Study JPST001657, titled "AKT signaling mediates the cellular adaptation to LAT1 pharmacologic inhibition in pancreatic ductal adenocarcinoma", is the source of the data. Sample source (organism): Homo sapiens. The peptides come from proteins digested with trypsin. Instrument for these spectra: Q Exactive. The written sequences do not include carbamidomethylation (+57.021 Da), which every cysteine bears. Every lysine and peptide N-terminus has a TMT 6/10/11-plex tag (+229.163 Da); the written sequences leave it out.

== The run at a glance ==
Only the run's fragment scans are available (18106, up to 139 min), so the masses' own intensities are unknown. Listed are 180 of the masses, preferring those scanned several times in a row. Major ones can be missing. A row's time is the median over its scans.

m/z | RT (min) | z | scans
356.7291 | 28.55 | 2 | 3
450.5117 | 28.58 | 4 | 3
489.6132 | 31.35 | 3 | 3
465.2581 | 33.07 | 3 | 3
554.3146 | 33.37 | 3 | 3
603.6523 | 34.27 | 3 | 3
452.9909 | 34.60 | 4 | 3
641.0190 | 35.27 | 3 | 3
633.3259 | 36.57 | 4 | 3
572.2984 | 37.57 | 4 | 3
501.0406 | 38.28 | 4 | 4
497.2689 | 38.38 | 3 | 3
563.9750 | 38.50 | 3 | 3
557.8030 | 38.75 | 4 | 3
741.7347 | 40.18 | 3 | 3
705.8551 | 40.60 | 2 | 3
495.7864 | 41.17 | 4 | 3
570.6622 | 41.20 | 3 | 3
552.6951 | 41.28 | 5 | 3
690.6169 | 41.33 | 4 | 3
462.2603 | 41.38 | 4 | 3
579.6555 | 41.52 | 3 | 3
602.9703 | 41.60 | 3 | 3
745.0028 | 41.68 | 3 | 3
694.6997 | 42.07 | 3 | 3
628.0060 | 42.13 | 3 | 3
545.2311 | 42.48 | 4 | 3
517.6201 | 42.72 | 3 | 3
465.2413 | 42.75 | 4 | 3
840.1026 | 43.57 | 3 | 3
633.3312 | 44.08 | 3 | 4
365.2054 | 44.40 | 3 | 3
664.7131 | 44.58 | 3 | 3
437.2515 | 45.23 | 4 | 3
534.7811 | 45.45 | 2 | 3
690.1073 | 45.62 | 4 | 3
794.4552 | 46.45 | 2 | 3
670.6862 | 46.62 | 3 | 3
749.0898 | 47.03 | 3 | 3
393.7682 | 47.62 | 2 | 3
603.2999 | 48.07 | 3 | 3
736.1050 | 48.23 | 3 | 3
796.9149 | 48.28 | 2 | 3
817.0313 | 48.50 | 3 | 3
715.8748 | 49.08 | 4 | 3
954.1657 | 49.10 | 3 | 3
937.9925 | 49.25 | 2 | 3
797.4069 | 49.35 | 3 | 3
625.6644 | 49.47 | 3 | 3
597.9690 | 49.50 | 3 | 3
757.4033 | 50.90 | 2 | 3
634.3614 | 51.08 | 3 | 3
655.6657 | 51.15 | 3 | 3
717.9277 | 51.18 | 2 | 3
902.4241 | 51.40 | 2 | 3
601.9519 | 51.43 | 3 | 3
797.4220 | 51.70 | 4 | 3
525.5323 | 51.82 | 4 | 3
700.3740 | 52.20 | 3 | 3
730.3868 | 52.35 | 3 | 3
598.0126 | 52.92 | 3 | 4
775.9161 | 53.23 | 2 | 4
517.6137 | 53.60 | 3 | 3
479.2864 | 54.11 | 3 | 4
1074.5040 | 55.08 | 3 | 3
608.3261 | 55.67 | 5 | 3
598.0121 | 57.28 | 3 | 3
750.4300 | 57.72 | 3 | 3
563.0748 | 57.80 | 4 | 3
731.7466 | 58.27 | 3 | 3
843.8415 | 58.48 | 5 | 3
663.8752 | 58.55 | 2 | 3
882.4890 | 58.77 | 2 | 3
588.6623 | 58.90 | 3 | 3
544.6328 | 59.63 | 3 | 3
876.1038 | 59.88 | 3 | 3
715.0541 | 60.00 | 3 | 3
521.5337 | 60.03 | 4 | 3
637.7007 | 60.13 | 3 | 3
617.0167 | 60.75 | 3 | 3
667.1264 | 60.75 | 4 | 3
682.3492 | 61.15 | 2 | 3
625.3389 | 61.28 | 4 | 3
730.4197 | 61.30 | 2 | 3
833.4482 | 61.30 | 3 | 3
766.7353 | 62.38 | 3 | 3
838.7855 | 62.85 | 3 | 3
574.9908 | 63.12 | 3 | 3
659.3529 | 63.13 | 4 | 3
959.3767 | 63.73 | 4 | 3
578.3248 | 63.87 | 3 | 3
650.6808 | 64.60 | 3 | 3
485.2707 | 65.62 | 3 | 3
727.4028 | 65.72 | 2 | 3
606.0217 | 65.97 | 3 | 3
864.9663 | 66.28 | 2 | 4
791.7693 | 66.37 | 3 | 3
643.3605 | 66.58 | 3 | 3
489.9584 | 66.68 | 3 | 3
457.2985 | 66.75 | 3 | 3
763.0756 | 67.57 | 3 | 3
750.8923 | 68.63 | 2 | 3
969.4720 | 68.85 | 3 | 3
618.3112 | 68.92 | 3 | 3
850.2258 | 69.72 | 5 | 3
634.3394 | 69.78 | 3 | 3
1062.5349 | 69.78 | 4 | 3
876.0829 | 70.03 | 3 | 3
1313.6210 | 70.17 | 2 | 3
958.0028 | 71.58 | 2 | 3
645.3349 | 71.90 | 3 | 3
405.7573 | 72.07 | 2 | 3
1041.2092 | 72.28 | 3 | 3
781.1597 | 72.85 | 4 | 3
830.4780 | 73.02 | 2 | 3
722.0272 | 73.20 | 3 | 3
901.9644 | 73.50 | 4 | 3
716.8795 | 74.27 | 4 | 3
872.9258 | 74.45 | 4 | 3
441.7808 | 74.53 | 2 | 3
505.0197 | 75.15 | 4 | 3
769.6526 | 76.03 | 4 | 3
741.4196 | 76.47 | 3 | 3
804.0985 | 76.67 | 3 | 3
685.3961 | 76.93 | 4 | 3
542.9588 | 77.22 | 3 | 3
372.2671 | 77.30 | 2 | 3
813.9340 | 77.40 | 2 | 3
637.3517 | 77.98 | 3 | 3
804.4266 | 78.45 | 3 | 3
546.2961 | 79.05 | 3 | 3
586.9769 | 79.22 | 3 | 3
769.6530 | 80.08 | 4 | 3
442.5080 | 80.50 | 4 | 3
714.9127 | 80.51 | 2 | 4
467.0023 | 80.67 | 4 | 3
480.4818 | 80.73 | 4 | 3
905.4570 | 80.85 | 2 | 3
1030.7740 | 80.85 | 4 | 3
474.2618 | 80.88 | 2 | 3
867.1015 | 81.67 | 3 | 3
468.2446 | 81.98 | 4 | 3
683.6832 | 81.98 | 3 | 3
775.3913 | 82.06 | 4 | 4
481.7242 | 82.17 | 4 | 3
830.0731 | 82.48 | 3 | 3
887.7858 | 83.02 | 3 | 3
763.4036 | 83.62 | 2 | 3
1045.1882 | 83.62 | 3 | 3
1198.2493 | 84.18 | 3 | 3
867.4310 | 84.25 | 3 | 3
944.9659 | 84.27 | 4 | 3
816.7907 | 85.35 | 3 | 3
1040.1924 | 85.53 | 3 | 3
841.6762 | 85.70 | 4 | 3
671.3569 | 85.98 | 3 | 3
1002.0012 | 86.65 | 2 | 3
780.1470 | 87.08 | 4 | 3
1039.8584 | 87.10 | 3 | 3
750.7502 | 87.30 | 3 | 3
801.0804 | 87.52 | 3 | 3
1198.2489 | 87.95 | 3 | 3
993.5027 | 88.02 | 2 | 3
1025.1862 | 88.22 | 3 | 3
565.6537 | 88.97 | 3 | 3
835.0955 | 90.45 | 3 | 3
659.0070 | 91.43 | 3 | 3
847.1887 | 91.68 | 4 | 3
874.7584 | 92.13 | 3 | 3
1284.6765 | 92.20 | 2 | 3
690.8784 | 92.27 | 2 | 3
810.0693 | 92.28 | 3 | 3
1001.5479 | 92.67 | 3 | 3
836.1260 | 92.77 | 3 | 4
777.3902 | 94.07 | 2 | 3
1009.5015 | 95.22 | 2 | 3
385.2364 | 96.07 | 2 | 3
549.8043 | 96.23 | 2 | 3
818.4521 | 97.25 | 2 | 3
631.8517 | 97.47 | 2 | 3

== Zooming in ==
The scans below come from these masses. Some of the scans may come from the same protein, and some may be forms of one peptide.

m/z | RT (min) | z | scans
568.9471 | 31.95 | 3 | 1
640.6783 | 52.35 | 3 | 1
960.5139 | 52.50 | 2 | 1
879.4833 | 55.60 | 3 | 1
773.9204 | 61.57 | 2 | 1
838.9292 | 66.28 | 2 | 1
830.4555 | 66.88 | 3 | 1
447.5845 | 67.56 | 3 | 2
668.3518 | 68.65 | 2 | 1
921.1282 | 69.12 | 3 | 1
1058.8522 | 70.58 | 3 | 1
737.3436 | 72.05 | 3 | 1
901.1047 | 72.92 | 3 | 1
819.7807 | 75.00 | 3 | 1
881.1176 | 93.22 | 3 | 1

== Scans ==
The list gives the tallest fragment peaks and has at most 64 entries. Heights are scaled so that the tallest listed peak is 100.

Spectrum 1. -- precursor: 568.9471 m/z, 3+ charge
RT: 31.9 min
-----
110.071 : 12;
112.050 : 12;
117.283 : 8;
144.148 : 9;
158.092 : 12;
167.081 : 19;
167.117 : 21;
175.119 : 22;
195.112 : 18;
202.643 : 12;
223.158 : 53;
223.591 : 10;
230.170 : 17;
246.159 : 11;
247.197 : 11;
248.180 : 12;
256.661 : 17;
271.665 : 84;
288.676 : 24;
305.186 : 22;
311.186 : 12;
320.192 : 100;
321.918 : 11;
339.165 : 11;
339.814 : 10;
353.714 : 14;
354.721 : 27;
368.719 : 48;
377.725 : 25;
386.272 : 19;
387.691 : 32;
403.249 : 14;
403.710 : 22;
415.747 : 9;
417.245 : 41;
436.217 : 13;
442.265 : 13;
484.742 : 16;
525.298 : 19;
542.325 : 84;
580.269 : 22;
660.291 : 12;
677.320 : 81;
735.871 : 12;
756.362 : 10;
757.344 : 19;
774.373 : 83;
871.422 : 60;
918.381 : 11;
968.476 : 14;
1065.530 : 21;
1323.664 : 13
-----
Peptide: RSS(+79.97)PPPPPSGSSSR
Match confidence: 0.90
Lower-ranked matches: RS(+79.97)SPPPPPSGSSSR (0.05)
Source protein: Zinc finger protein 318 (ZNF318, Q5VUA4)
Peak labels (first sequence): {"y1-NH3": 158.092, "internal-PP-CO": 167.117, "y1": 175.119, "internal-PP": 195.112, "intact tag": 230.170, "b3-H3PO4^2+": 271.665, "b4-H3PO4^2+": 320.192, "y7^2+": 339.165, "b5-H3PO4^2+": 368.719, "b1": 386.272, "y8^2+": 387.691, "b6-H3PO4^2+": 417.245, "y4": 436.217, "y10^2+": 484.742, "b3-H3PO4": 542.325, "y6": 580.269, "y13^2+": 660.291, "y7": 677.320, "y8-H2O": 756.362, "y8-NH3": 757.344, "y8": 774.373, "y9": 871.422, "y10": 968.476, "y11": 1065.530}

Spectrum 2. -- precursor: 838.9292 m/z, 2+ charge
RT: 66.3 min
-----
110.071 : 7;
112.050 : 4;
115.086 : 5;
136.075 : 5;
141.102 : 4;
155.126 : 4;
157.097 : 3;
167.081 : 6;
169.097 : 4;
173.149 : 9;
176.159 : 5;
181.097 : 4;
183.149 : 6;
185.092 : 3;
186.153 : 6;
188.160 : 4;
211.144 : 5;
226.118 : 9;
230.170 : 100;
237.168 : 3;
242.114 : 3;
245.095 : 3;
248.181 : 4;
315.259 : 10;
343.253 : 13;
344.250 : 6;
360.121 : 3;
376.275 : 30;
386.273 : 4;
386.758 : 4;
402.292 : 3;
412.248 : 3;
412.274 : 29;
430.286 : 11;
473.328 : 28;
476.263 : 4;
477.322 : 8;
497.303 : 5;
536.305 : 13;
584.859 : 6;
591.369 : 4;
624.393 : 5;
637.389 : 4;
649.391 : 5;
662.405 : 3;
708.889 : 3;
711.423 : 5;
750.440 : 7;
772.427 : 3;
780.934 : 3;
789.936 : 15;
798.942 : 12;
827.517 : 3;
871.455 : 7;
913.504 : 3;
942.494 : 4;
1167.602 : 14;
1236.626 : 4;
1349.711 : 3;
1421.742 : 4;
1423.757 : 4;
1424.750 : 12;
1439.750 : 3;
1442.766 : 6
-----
Peptide: LS(+79.97)PQACSFTK
Match confidence: 0.99
Lower-ranked matches: none
Source protein: Zinc finger protein 318 (ZNF318, Q5VUA4)
Peak labels: {"intact tag": 230.170, "a1": 315.259, "b1": 343.253, "y1": 376.275, "b2-H3PO4": 412.274, "y2": 477.322, "y3": 624.393, "b4-H3PO4": 637.389, "y4": 711.423, "precursor-H3PO4^2+": 789.936, "y5": 871.455, "y6": 942.494, "y8": 1167.602, "y9-H3PO4": 1236.626}

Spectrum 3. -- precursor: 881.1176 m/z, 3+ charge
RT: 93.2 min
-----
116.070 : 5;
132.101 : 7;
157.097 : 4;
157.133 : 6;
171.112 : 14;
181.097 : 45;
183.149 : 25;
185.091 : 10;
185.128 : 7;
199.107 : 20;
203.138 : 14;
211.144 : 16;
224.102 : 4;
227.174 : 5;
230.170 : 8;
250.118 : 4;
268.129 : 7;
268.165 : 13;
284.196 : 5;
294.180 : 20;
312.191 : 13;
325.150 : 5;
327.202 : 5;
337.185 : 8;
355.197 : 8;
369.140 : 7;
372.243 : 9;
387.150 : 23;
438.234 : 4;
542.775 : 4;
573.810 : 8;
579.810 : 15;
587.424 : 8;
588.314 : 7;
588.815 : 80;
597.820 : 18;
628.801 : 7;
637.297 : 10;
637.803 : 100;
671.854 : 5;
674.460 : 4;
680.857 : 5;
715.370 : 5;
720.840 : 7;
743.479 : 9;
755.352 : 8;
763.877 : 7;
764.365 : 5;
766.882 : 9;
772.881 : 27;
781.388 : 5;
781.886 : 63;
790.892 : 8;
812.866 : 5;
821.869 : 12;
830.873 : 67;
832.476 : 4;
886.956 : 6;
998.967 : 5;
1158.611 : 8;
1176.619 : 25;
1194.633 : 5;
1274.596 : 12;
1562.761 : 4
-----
Peptide: KSS(+79.97)SSSGDPSSDPLGSPTLLAL
Match confidence: 0.65
Lower-ranked matches: KSSSSS(+79.97)GDPSSDPLGSPTLLAL (0.05); KSSSS(+79.97)SGDPSSDPLGSPTLLAL (0.05); KSSS(+79.97)SSGDPSSDPLGSPTLLAL (0.05); none of these (0.20)
Source protein: Fos-related antigen 1 (FOSL1, P15407)
Peak labels (first sequence): {"y1": 132.101, "internal-PS-CO": 157.097, "internal-LG": 171.112, "internal-PT-H2O": 181.097, "internal-PL-CO": 183.149, "internal-PS": 185.091, "y2-H2O": 185.128, "internal-PT": 199.107, "y2": 203.138, "internal-PL": 211.144, "internal-LL": 227.174, "intact tag": 230.170, "internal-PLG": 268.165, "internal-PTL-H2O": 294.180, "internal-PTL": 312.191, "internal-PLGS": 355.197, "b3-H3PO4^2+": 372.243, "internal-DPSS": 387.150, "b6-H2O^2+": 542.775, "b1": 587.424, "b8-H3PO4^2+": 588.815, "b8-H2O^2+": 628.801, "b8^2+": 637.803, "b2": 674.460, "b10-H3PO4^2+": 680.857, "b10-H2O^2+": 720.840, "b3-H3PO4": 743.479, "b12-H3PO4^2+": 781.886, "b12-H2O^2+": 821.869, "b12^2+": 830.873, "b14-H3PO4^2+": 886.956, "b16-H2O^2+": 998.967, "b8-H3PO4": 1176.619, "b8": 1274.596, "b12-H3PO4": 1562.761}

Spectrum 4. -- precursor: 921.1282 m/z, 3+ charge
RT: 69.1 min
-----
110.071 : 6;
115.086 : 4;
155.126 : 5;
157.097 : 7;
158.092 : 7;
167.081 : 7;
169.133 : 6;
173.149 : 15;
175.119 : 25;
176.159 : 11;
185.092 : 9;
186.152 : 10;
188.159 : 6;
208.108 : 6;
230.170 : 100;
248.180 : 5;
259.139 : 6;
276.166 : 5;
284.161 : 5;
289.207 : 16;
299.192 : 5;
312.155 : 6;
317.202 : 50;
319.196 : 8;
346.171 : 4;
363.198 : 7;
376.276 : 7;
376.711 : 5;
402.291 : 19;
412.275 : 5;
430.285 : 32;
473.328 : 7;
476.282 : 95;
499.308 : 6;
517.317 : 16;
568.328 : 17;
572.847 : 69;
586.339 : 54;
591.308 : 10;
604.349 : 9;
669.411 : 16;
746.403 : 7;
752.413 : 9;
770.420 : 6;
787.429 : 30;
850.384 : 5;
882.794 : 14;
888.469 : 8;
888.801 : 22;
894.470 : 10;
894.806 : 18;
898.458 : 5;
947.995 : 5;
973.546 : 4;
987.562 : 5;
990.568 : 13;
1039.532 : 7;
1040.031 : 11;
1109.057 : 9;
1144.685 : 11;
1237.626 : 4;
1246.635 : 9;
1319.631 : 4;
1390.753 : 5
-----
Peptide: SISS(+79.97)PSVSSETMDKPVDLSTR
Match confidence: 0.85
Lower-ranked matches: SISSPS(+79.97)VSSETMDKPVDLSTR (0.10)
Source protein: E3 SUMO-protein ligase RanBP2 (RANBP2, P49792)
Peak labels (first sequence): {"internal-PS-CO": 157.097, "y1-NH3": 158.092, "internal-PS-H2O": 167.081, "y1": 175.119, "internal-PS": 185.092, "intact tag": 230.170, "y2-NH3": 259.139, "y2": 276.166, "internal-PSV": 284.161, "a1": 289.207, "internal-PVD": 312.155, "b1": 317.202, "y3-NH3": 346.171, "y3": 363.198, "a2": 402.291, "b2-H2O": 412.275, "b2": 430.285, "y4": 476.282, "b3-H2O": 499.308, "b3": 517.317, "y8^2+": 572.847, "b4-H3PO4": 586.339, "y5": 591.308, "internal-DKPV": 669.411, "y11^2+": 746.403, "b6-H3PO4": 770.420, "y7": 787.429, "b6-H2O": 850.384, "precursor-H3PO4^3+": 888.469, "precursor-H3PO4^3+ 13C": 888.801, "y17^2+": 1039.532, "y17^2+ 13C": 1040.031, "y8": 1144.685, "y10": 1390.753}

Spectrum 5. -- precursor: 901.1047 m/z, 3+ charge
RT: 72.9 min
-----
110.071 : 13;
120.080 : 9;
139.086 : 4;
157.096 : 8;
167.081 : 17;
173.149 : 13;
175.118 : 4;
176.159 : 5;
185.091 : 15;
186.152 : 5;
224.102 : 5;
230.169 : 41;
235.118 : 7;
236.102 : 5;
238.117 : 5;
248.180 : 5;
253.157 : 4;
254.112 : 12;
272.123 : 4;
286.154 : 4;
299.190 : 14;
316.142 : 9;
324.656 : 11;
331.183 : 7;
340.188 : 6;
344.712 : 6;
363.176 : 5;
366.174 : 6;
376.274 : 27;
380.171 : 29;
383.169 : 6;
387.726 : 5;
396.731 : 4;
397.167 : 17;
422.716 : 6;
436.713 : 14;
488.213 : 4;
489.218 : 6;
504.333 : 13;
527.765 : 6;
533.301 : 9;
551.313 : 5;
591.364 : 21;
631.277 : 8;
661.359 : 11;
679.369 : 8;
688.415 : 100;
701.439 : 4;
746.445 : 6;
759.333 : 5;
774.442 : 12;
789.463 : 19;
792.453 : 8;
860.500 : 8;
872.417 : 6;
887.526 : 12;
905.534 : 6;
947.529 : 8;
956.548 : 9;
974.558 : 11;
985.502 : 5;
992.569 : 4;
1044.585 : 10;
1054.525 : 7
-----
Peptide: S(+79.97)PHQLLS(+79.97)PSSFSPSATPSQK
Match confidence: 0.75
Lower-ranked matches: S(+79.97)PHQLLSPSSFS(+79.97)PSATPSQK (0.15); S(+79.97)PHQLLSPS(+79.97)SFSPSATPSQK (0.05)
Source protein: DNA polymerase alpha subunit B (POLA2, Q14181)
Peak labels (first sequence): {"imm(H)": 110.071, "imm(F)": 120.080, "internal-PS-CO": 157.096, "internal-PS-H2O": 167.081, "internal-PS": 185.091, "intact tag": 230.169, "internal-PH": 235.118, "internal-PSS-H2O": 254.112, "internal-PSS": 272.123, "b3^2+": 316.142, "b4-H3PO4^2+": 331.183, "y4^2+": 344.712, "internal-PHQ": 363.176, "y1": 376.274, "b4^2+": 380.171, "b5-H3PO4^2+": 387.726, "b1": 397.167, "b5^2+": 436.713, "y2": 504.333, "b7-H3PO4^2+": 527.765, "b3-H3PO4": 533.301, "y3": 591.364, "b3": 631.277, "b4-H3PO4": 661.359, "y4": 688.415, "b4": 759.333, "b5-H3PO4": 774.442, "y5": 789.463, "y6": 860.500, "b5": 872.417, "b6-H3PO4": 887.526, "y7": 947.529, "b6": 985.502, "y8": 1044.585, "b7-H3PO4": 1054.525}

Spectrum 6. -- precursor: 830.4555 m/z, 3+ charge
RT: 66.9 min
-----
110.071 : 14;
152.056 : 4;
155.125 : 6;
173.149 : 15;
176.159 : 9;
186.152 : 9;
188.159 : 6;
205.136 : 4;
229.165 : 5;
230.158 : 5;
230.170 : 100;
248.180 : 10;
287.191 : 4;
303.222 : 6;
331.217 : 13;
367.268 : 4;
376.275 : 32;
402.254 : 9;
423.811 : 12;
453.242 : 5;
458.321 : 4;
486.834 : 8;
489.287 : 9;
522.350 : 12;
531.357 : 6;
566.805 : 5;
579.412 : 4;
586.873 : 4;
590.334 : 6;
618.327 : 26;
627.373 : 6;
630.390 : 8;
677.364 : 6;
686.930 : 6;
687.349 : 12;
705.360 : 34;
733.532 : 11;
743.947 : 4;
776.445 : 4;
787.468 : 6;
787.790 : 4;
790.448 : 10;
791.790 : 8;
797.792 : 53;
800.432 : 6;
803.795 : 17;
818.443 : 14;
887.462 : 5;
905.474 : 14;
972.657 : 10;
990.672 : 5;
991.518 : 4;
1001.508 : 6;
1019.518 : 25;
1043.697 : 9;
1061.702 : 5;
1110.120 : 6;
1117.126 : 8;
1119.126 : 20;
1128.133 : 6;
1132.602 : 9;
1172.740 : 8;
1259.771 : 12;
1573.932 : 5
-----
Peptide: TASESISNLSEAGS(+79.97)IKK
Match confidence: 0.95
Lower-ranked matches: none
Source protein: CAP-Gly domain-containing linker protein 1 (CLIP1, P30622)
Peak labels: {"intact tag": 230.170, "a1": 303.222, "b1": 331.217, "y2^2+": 367.268, "y1": 376.275, "b2": 402.254, "y3^2+": 423.811, "y4-H3PO4^2+": 458.321, "y5-H3PO4^2+": 486.834, "b3": 489.287, "y6-H3PO4^2+": 522.350, "y7-H3PO4^2+": 586.873, "a4": 590.334, "b4": 618.327, "y8-H3PO4^2+": 630.390, "a5": 677.364, "y9-H3PO4^2+": 686.930, "b5-H2O": 687.349, "b5": 705.360, "y2": 733.532, "y10-H3PO4^2+": 743.947, "y11-H3PO4^2+": 787.468, "a6": 790.448, "precursor-H3PO4^3+": 797.792, "b6-H2O": 800.432, "b6": 818.443, "b7-H2O": 887.462, "b7": 905.474, "y5-H3PO4": 972.657, "a8": 991.518, "b8-H2O": 1001.508, "b8": 1019.518, "y6-H3PO4": 1043.697, "b9": 1132.602, "y7-H3PO4": 1172.740, "y8-H3PO4": 1259.771, "y11-H3PO4": 1573.932}

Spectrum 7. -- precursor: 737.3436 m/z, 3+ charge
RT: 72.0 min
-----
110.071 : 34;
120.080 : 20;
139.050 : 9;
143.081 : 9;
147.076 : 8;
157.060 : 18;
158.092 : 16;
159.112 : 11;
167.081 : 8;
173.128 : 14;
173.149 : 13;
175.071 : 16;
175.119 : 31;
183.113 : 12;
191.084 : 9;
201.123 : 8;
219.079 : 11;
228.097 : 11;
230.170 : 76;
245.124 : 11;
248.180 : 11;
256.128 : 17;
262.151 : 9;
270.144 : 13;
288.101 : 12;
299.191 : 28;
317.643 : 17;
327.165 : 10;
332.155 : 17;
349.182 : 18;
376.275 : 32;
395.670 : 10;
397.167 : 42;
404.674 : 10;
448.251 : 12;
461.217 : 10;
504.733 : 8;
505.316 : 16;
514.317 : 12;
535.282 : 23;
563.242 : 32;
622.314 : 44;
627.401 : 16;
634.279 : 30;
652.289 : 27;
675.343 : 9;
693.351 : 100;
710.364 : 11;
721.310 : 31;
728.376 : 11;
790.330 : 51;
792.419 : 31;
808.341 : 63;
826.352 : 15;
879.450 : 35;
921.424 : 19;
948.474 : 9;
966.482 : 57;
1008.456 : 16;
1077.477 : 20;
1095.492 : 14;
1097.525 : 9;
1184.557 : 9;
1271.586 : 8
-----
Peptide: S(+79.97)PSASSLSSMSSVASSVSSR
Match confidence: 0.99
Lower-ranked matches: none
Source protein: CAP-Gly domain-containing linker protein 1 (CLIP1, P30622)
Peak labels: {"internal-SS-CO": 147.076, "internal-SS-H2O": 157.060, "y1-NH3": 158.092, "internal-SL-CO": 173.128, "internal-SS": 175.071, "y1": 175.119, "internal-SL-H2O": 183.113, "internal-SM-CO": 191.084, "internal-SL": 201.123, "internal-SM": 219.079, "intact tag": 230.170, "y2-NH3": 245.124, "internal-PSA": 256.128, "y2": 262.151, "y3-NH3": 332.155, "y3": 349.182, "b1": 397.167, "y4": 448.251, "y5": 535.282, "b3-H2O": 563.242, "y6": 622.314, "b4-H2O": 634.279, "b4": 652.289, "y7-H2O": 675.343, "y7": 693.351, "b5-H2O": 721.310, "b6-H3PO4": 728.376, "y8": 792.419, "b6-H2O": 808.341, "b6": 826.352, "y9": 879.450, "b7-H2O": 921.424, "y10-H2O": 948.474, "y10": 966.482, "b8-H2O": 1008.456, "b9-H2O": 1095.492, "y11": 1097.525, "y12": 1184.557, "y13": 1271.586}

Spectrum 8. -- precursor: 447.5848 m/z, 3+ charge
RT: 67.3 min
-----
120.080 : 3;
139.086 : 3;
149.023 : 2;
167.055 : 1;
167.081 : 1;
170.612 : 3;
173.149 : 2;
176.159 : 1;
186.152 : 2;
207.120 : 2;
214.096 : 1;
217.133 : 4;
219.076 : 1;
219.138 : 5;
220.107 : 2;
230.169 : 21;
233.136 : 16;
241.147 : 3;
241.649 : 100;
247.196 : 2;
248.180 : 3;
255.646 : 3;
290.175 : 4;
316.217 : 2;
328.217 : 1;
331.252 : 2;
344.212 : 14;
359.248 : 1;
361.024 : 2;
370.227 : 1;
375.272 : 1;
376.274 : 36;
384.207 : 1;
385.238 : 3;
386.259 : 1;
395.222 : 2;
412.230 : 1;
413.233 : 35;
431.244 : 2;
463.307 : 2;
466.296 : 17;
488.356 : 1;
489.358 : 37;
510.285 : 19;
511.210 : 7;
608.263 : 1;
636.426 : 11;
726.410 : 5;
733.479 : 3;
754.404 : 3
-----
Peptide: NS(+79.97)PPFLK
Match confidence: 0.99
Lower-ranked matches: none
Source protein: Zinc finger protein 318 (ZNF318, Q5VUA4)
Peak labels: {"imm(F)": 120.080, "intact tag": 230.169, "a1": 316.217, "b1": 344.212, "y1-NH3": 359.248, "y1": 376.274, "b2-H3PO4": 413.233, "y2": 489.358, "b3-H3PO4": 510.285, "b2": 511.210, "b3": 608.263, "y3": 636.426, "y4": 733.479, "b5-H3PO4": 754.404}

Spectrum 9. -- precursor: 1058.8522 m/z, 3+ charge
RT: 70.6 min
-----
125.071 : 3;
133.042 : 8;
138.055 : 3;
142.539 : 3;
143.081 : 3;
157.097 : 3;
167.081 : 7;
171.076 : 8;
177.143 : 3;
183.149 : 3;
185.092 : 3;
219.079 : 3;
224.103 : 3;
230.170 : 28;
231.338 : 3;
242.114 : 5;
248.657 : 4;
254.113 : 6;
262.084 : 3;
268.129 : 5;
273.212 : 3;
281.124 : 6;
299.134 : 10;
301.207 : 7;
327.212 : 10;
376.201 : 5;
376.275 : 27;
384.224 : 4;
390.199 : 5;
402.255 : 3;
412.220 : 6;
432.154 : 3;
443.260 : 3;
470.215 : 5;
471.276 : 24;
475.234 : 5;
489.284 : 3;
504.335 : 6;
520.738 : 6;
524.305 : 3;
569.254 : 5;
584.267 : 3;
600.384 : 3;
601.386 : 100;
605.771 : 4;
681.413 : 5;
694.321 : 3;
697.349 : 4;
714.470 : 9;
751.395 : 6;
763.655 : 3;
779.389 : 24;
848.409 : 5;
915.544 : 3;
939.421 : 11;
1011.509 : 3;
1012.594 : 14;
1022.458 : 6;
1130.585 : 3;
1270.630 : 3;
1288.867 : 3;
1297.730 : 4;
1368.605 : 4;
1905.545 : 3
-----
Peptide: ATS(+79.97)PLCTSTASMVSSSPSTPSNIPQK
Match confidence: 0.98
Lower-ranked matches: none
Source protein: CAP-Gly domain-containing linker protein 1 (CLIP1, P30622)
Peak labels: {"imm(C(cam))": 133.042, "internal-SP-CO": 157.097, "internal-SP-H2O": 167.081, "internal-SP": 185.092, "internal-SM": 219.079, "intact tag": 230.170, "internal-CT": 262.084, "a1": 273.212, "internal-PSN-H2O": 281.124, "internal-PSN": 299.134, "b1": 301.207, "y1": 376.275, "b2": 402.255, "internal-PSNI": 412.220, "b3-H3PO4": 471.276, "y2": 504.335, "b3": 569.254, "internal-PSTPSN": 584.267, "y3": 601.386, "b5-H3PO4": 681.413, "y4": 714.470, "a5": 751.395, "b5": 779.389, "y6": 915.544, "b6": 939.421, "y7": 1012.594, "b7-H2O": 1022.458, "y10": 1297.730, "b11-H2O": 1368.605}

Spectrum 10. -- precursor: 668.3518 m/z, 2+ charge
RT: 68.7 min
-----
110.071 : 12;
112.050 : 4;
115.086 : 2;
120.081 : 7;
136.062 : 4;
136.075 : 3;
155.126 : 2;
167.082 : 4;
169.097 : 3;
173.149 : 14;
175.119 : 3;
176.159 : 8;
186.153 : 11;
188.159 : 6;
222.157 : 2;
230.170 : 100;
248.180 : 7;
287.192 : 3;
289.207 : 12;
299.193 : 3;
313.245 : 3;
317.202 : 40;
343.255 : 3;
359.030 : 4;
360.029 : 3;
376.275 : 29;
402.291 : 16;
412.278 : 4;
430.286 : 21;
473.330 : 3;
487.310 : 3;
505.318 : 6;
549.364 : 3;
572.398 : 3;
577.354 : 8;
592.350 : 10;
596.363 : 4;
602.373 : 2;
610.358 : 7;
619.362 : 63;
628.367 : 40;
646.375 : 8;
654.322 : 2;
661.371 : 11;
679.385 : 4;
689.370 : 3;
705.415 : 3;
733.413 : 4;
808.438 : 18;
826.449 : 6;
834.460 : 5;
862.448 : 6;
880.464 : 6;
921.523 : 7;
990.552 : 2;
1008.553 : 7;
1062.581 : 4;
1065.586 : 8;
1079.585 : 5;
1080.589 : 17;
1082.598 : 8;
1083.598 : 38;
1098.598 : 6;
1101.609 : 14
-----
Peptide: SIFS(+79.97)SEK
Match confidence: 0.98
Lower-ranked matches: none
Source protein: E3 SUMO-protein ligase RanBP2 (RANBP2, P49792)
Peak labels: {"imm(F)": 120.081, "intact tag": 230.170, "a1": 289.207, "b1": 317.202, "y1": 376.275, "a2": 402.291, "b2-H2O": 412.278, "b2": 430.286, "y2-H2O": 487.310, "y2": 505.318, "a3": 549.364, "b3": 577.354, "y3": 592.350, "precursor-H3PO4^2+": 619.362, "b4-H3PO4": 646.375, "y4-H3PO4": 661.371, "b5-H3PO4": 733.413, "y5-H3PO4": 808.438, "b6-H3PO4": 862.448, "y6-H3PO4": 921.523}

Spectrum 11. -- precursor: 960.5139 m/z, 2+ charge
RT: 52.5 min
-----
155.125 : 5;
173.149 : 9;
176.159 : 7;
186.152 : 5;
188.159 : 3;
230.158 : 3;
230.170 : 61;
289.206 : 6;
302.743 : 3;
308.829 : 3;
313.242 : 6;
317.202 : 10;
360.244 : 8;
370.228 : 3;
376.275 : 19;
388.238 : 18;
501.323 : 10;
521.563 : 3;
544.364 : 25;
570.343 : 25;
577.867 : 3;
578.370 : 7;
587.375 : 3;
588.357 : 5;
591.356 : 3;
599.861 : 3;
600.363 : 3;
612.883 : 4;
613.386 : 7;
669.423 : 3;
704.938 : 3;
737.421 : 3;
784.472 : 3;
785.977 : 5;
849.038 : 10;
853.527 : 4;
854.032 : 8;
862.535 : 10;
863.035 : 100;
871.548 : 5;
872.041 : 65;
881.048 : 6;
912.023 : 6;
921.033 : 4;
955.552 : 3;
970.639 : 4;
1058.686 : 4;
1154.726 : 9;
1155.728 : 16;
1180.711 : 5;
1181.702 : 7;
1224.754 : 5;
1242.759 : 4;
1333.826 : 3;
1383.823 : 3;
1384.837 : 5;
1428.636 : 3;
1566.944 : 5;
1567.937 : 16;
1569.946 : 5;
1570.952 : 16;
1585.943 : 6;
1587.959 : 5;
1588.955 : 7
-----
Peptide: SALS(+79.97)PSKS(+79.97)PAK
Match confidence: 0.98
Lower-ranked matches: none
Source protein: E3 SUMO-protein ligase RanBP2 (RANBP2, P49792) (or a close relative)
Peak labels: {"intact tag": 230.170, "a1": 289.206, "b1": 317.202, "a2": 360.244, "b2-H2O": 370.228, "y1": 376.275, "b2": 388.238, "b3": 501.323, "y3": 544.364, "b4-H3PO4": 570.343, "y7-H3PO4^2+": 577.867, "y4-H3PO4": 613.386, "y5-H3PO4": 970.639, "y7-H3PO4": 1154.726}

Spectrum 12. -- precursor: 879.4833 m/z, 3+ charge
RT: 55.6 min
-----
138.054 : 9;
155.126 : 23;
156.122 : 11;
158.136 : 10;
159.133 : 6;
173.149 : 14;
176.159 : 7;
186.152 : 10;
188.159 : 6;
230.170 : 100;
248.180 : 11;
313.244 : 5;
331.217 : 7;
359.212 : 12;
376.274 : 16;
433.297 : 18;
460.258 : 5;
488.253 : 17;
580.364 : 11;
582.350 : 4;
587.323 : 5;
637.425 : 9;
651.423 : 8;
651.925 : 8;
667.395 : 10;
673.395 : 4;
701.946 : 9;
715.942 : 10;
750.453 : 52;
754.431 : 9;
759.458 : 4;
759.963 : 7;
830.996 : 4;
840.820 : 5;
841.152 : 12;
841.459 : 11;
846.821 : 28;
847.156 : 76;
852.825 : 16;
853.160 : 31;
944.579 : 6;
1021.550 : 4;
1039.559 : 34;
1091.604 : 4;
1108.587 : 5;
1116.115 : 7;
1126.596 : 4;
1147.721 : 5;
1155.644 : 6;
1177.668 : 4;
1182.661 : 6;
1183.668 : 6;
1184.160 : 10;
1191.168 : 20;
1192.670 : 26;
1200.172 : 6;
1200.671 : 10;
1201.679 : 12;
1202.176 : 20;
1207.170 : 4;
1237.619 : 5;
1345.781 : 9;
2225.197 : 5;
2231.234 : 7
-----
Peptide: EEVKKES(+79.97)PTSSSFGK
Match confidence: 0.99
Lower-ranked matches: none
Source protein: Zinc finger protein 318 (ZNF318, Q5VUA4)
Peak labels: {"intact tag": 230.170, "a1": 331.217, "b1": 359.212, "y1": 376.274, "y2": 433.297, "a2": 460.258, "b2": 488.253, "y3": 580.364, "b3": 587.323, "b5^2+": 651.423, "b5^2+ 13C": 651.925, "y4": 667.395, "b6^2+": 715.942, "b7-H3PO4^2+": 750.453, "y5": 754.431, "y6": 841.459, "precursor-H3PO4^3+": 846.821, "precursor-H3PO4^3+ 13C": 847.156, "b4": 944.579, "y8-H2O": 1021.550, "y8": 1039.559, "y9-H3PO4": 1108.587, "y10-H3PO4": 1237.619}

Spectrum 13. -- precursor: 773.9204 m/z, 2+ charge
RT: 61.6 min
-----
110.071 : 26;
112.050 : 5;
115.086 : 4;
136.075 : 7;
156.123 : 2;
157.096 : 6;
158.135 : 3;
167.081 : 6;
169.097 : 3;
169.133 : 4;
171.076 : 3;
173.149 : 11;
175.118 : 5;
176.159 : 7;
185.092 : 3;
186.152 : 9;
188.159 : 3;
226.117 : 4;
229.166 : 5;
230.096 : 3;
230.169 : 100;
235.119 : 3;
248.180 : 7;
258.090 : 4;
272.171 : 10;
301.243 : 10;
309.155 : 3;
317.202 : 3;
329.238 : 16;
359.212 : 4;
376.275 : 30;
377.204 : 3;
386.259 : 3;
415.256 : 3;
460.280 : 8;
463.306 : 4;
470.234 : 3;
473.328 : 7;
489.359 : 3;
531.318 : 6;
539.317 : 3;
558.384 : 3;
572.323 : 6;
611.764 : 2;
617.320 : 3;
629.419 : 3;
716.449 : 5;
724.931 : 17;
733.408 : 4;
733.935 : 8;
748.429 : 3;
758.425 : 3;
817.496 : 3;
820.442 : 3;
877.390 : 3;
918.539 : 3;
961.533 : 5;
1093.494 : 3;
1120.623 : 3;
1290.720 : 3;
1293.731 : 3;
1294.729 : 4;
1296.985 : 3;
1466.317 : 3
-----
Peptide: VMATTSAS(+79.97)LK
Match confidence: 0.99
Lower-ranked matches: none
Source protein: CAP-Gly domain-containing linker protein 1 (CLIP1, P30622)
Peak labels: {"intact tag": 230.169, "a1": 301.243, "b1": 329.238, "y1": 376.275, "b2": 460.280, "y2": 489.359, "b3": 531.318, "y3-H3PO4": 558.384, "y4-H3PO4": 629.419, "y5-H3PO4": 716.449, "precursor-H3PO4^2+": 724.931, "b5": 733.408, "y6-H3PO4": 817.496, "b6": 820.442, "y7-H3PO4": 918.539, "y9-H3PO4": 1120.623}

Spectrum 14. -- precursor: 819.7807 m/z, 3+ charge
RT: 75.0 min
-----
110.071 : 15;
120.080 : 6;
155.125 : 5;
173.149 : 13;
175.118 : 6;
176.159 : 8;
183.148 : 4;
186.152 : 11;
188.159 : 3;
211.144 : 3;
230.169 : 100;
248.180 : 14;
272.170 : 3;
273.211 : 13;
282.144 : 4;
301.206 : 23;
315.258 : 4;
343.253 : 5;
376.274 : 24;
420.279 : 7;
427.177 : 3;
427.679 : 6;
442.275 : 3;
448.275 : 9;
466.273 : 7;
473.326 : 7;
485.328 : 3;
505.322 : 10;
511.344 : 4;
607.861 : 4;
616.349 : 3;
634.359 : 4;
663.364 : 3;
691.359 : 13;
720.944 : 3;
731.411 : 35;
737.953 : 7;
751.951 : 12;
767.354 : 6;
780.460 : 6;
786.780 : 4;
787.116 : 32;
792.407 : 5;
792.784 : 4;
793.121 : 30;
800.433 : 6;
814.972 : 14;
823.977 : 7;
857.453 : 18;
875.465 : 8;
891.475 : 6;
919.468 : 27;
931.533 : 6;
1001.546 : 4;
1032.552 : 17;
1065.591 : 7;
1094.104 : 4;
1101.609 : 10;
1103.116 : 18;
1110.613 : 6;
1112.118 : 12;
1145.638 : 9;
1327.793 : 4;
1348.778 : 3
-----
Peptide: AFGGEEVILKGS(+79.97)PEEK
Match confidence: 0.99
Lower-ranked matches: none
Source protein: Zinc finger protein 318 (ZNF318, Q5VUA4)
Peak labels: {"imm(F)": 120.080, "intact tag": 230.169, "a1": 273.211, "b1": 301.206, "y1": 376.274, "a2": 420.279, "b2": 448.275, "y2": 505.322, "y7-H3PO4^2+": 607.861, "y3-H2O": 616.349, "y3": 634.359, "a5": 663.364, "b5": 691.359, "y9-H3PO4^2+": 720.944, "y4": 731.411, "b10^2+": 751.951, "b11^2+": 780.460, "precursor-H3PO4^3+": 787.116, "y5-H3PO4": 800.433, "b12-H3PO4^2+": 814.972, "y6-H3PO4": 857.453, "y11-NH3^2+": 875.465, "a7": 891.475, "b7": 919.468, "b8": 1032.552, "b9": 1145.638, "y8-H3PO4": 1327.793}

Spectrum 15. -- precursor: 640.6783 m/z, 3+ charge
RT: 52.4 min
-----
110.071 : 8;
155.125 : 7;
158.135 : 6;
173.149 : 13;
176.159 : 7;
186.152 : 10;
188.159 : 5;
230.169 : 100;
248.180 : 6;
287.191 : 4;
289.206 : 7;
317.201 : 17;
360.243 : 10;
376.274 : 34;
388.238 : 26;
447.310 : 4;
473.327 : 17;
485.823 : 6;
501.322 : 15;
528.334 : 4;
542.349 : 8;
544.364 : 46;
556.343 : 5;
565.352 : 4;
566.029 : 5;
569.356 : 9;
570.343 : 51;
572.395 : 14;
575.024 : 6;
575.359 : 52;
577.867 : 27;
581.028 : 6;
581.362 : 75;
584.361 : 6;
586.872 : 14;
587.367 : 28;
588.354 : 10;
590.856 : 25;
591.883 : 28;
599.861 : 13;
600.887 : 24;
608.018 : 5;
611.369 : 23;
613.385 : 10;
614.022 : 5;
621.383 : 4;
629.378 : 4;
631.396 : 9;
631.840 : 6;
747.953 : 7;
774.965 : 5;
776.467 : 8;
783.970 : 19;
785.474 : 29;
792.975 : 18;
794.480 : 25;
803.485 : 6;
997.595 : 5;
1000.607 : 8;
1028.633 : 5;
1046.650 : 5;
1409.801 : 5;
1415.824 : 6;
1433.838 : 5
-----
The same neutral mass as scan 11, in a different charge state and at about the same time. The peaks in common include that scan's b1, b2, b3, y1 and y3.
Peptide: SALS(+79.97)PSKS(+79.97)PAK
Match confidence: 0.85
Lower-ranked matches: SALSPS(+79.97)KS(+79.97)PAK (0.10); SALS(+79.97)PS(+79.97)KSPAK (0.05)
Source protein: E3 SUMO-protein ligase RanBP2 (RANBP2, P49792) (or a close relative)
Peak labels (first sequence): {"intact tag": 230.169, "a1": 289.206, "b1": 317.201, "a2": 360.243, "y1": 376.274, "b2": 388.238, "y2": 447.310, "a3": 473.327, "y5-H3PO4^2+": 485.823, "b3": 501.322, "internal-PSK": 542.349, "y3": 544.364, "b7-H3PO4^2+": 556.343, "b4-H3PO4": 570.343, "y7-H3PO4^2+": 577.867, "precursor-H3PO4^3+": 608.018, "y4-H3PO4": 613.385}

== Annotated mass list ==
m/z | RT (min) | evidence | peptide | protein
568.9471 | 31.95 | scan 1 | RSS(+79.97)PPPPPSGSSSR (site uncertain) | ZNF318
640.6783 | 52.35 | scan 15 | SALS(+79.97)PSKS(+79.97)PAK (site uncertain) | RANBP2 (or a close relative)
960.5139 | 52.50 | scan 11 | SALS(+79.97)PSKS(+79.97)PAK | RANBP2 (or a close relative)
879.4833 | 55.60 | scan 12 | EEVKKES(+79.97)PTSSSFGK | ZNF318
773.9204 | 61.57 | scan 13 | VMATTSAS(+79.97)LK | CLIP1
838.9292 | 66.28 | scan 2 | LS(+79.97)PQACSFTK | ZNF318
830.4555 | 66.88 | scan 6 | TASESISNLSEAGS(+79.97)IKK | CLIP1
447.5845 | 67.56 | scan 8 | NS(+79.97)PPFLK | ZNF318
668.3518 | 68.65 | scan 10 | SIFS(+79.97)SEK | RANBP2
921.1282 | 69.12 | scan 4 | SISS(+79.97)PSVSSETMDKPVDLSTR (site uncertain) | RANBP2
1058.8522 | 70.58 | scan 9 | ATS(+79.97)PLCTSTASMVSSSPSTPSNIPQK | CLIP1
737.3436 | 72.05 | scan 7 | S(+79.97)PSASSLSSMSSVASSVSSR | CLIP1
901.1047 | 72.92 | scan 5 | S(+79.97)PHQLLS(+79.97)PSSFSPSATPSQK (site uncertain) | POLA2
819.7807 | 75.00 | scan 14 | AFGGEEVILKGS(+79.97)PEEK | ZNF318
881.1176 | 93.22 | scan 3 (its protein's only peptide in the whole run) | KSS(+79.97)SSSGDPSSDPLGSPTLLAL (site uncertain) | FOSL1 (rests on one peptide)

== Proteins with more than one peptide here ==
- Scans 1, 2, 8, 12 and 14: 5 peptides of Zinc finger protein 318 (ZNF318, Q5VUA4). These scans cover residues 38-51, 708-714, 1261-1275, 1409-1424 and 1855-1864 of its 2279 residues.
- Scans 4, 10, 11 and 15: 3 peptides of E3 SUMO-protein ligase RanBP2 (RANBP2, P49792). These scans cover residues 2273-2283, 2523-2529 and 2802-2822 of its 3224 residues. 1 of the peptides could also come from a close relative.
- Scans 6, 7, 9 and 13: 4 peptides of CAP-Gly domain-containing linker protein 1 (CLIP1, P30622). These scans cover residues 145-170, 191-207, 299-308 and 310-329 of its 1438 residues.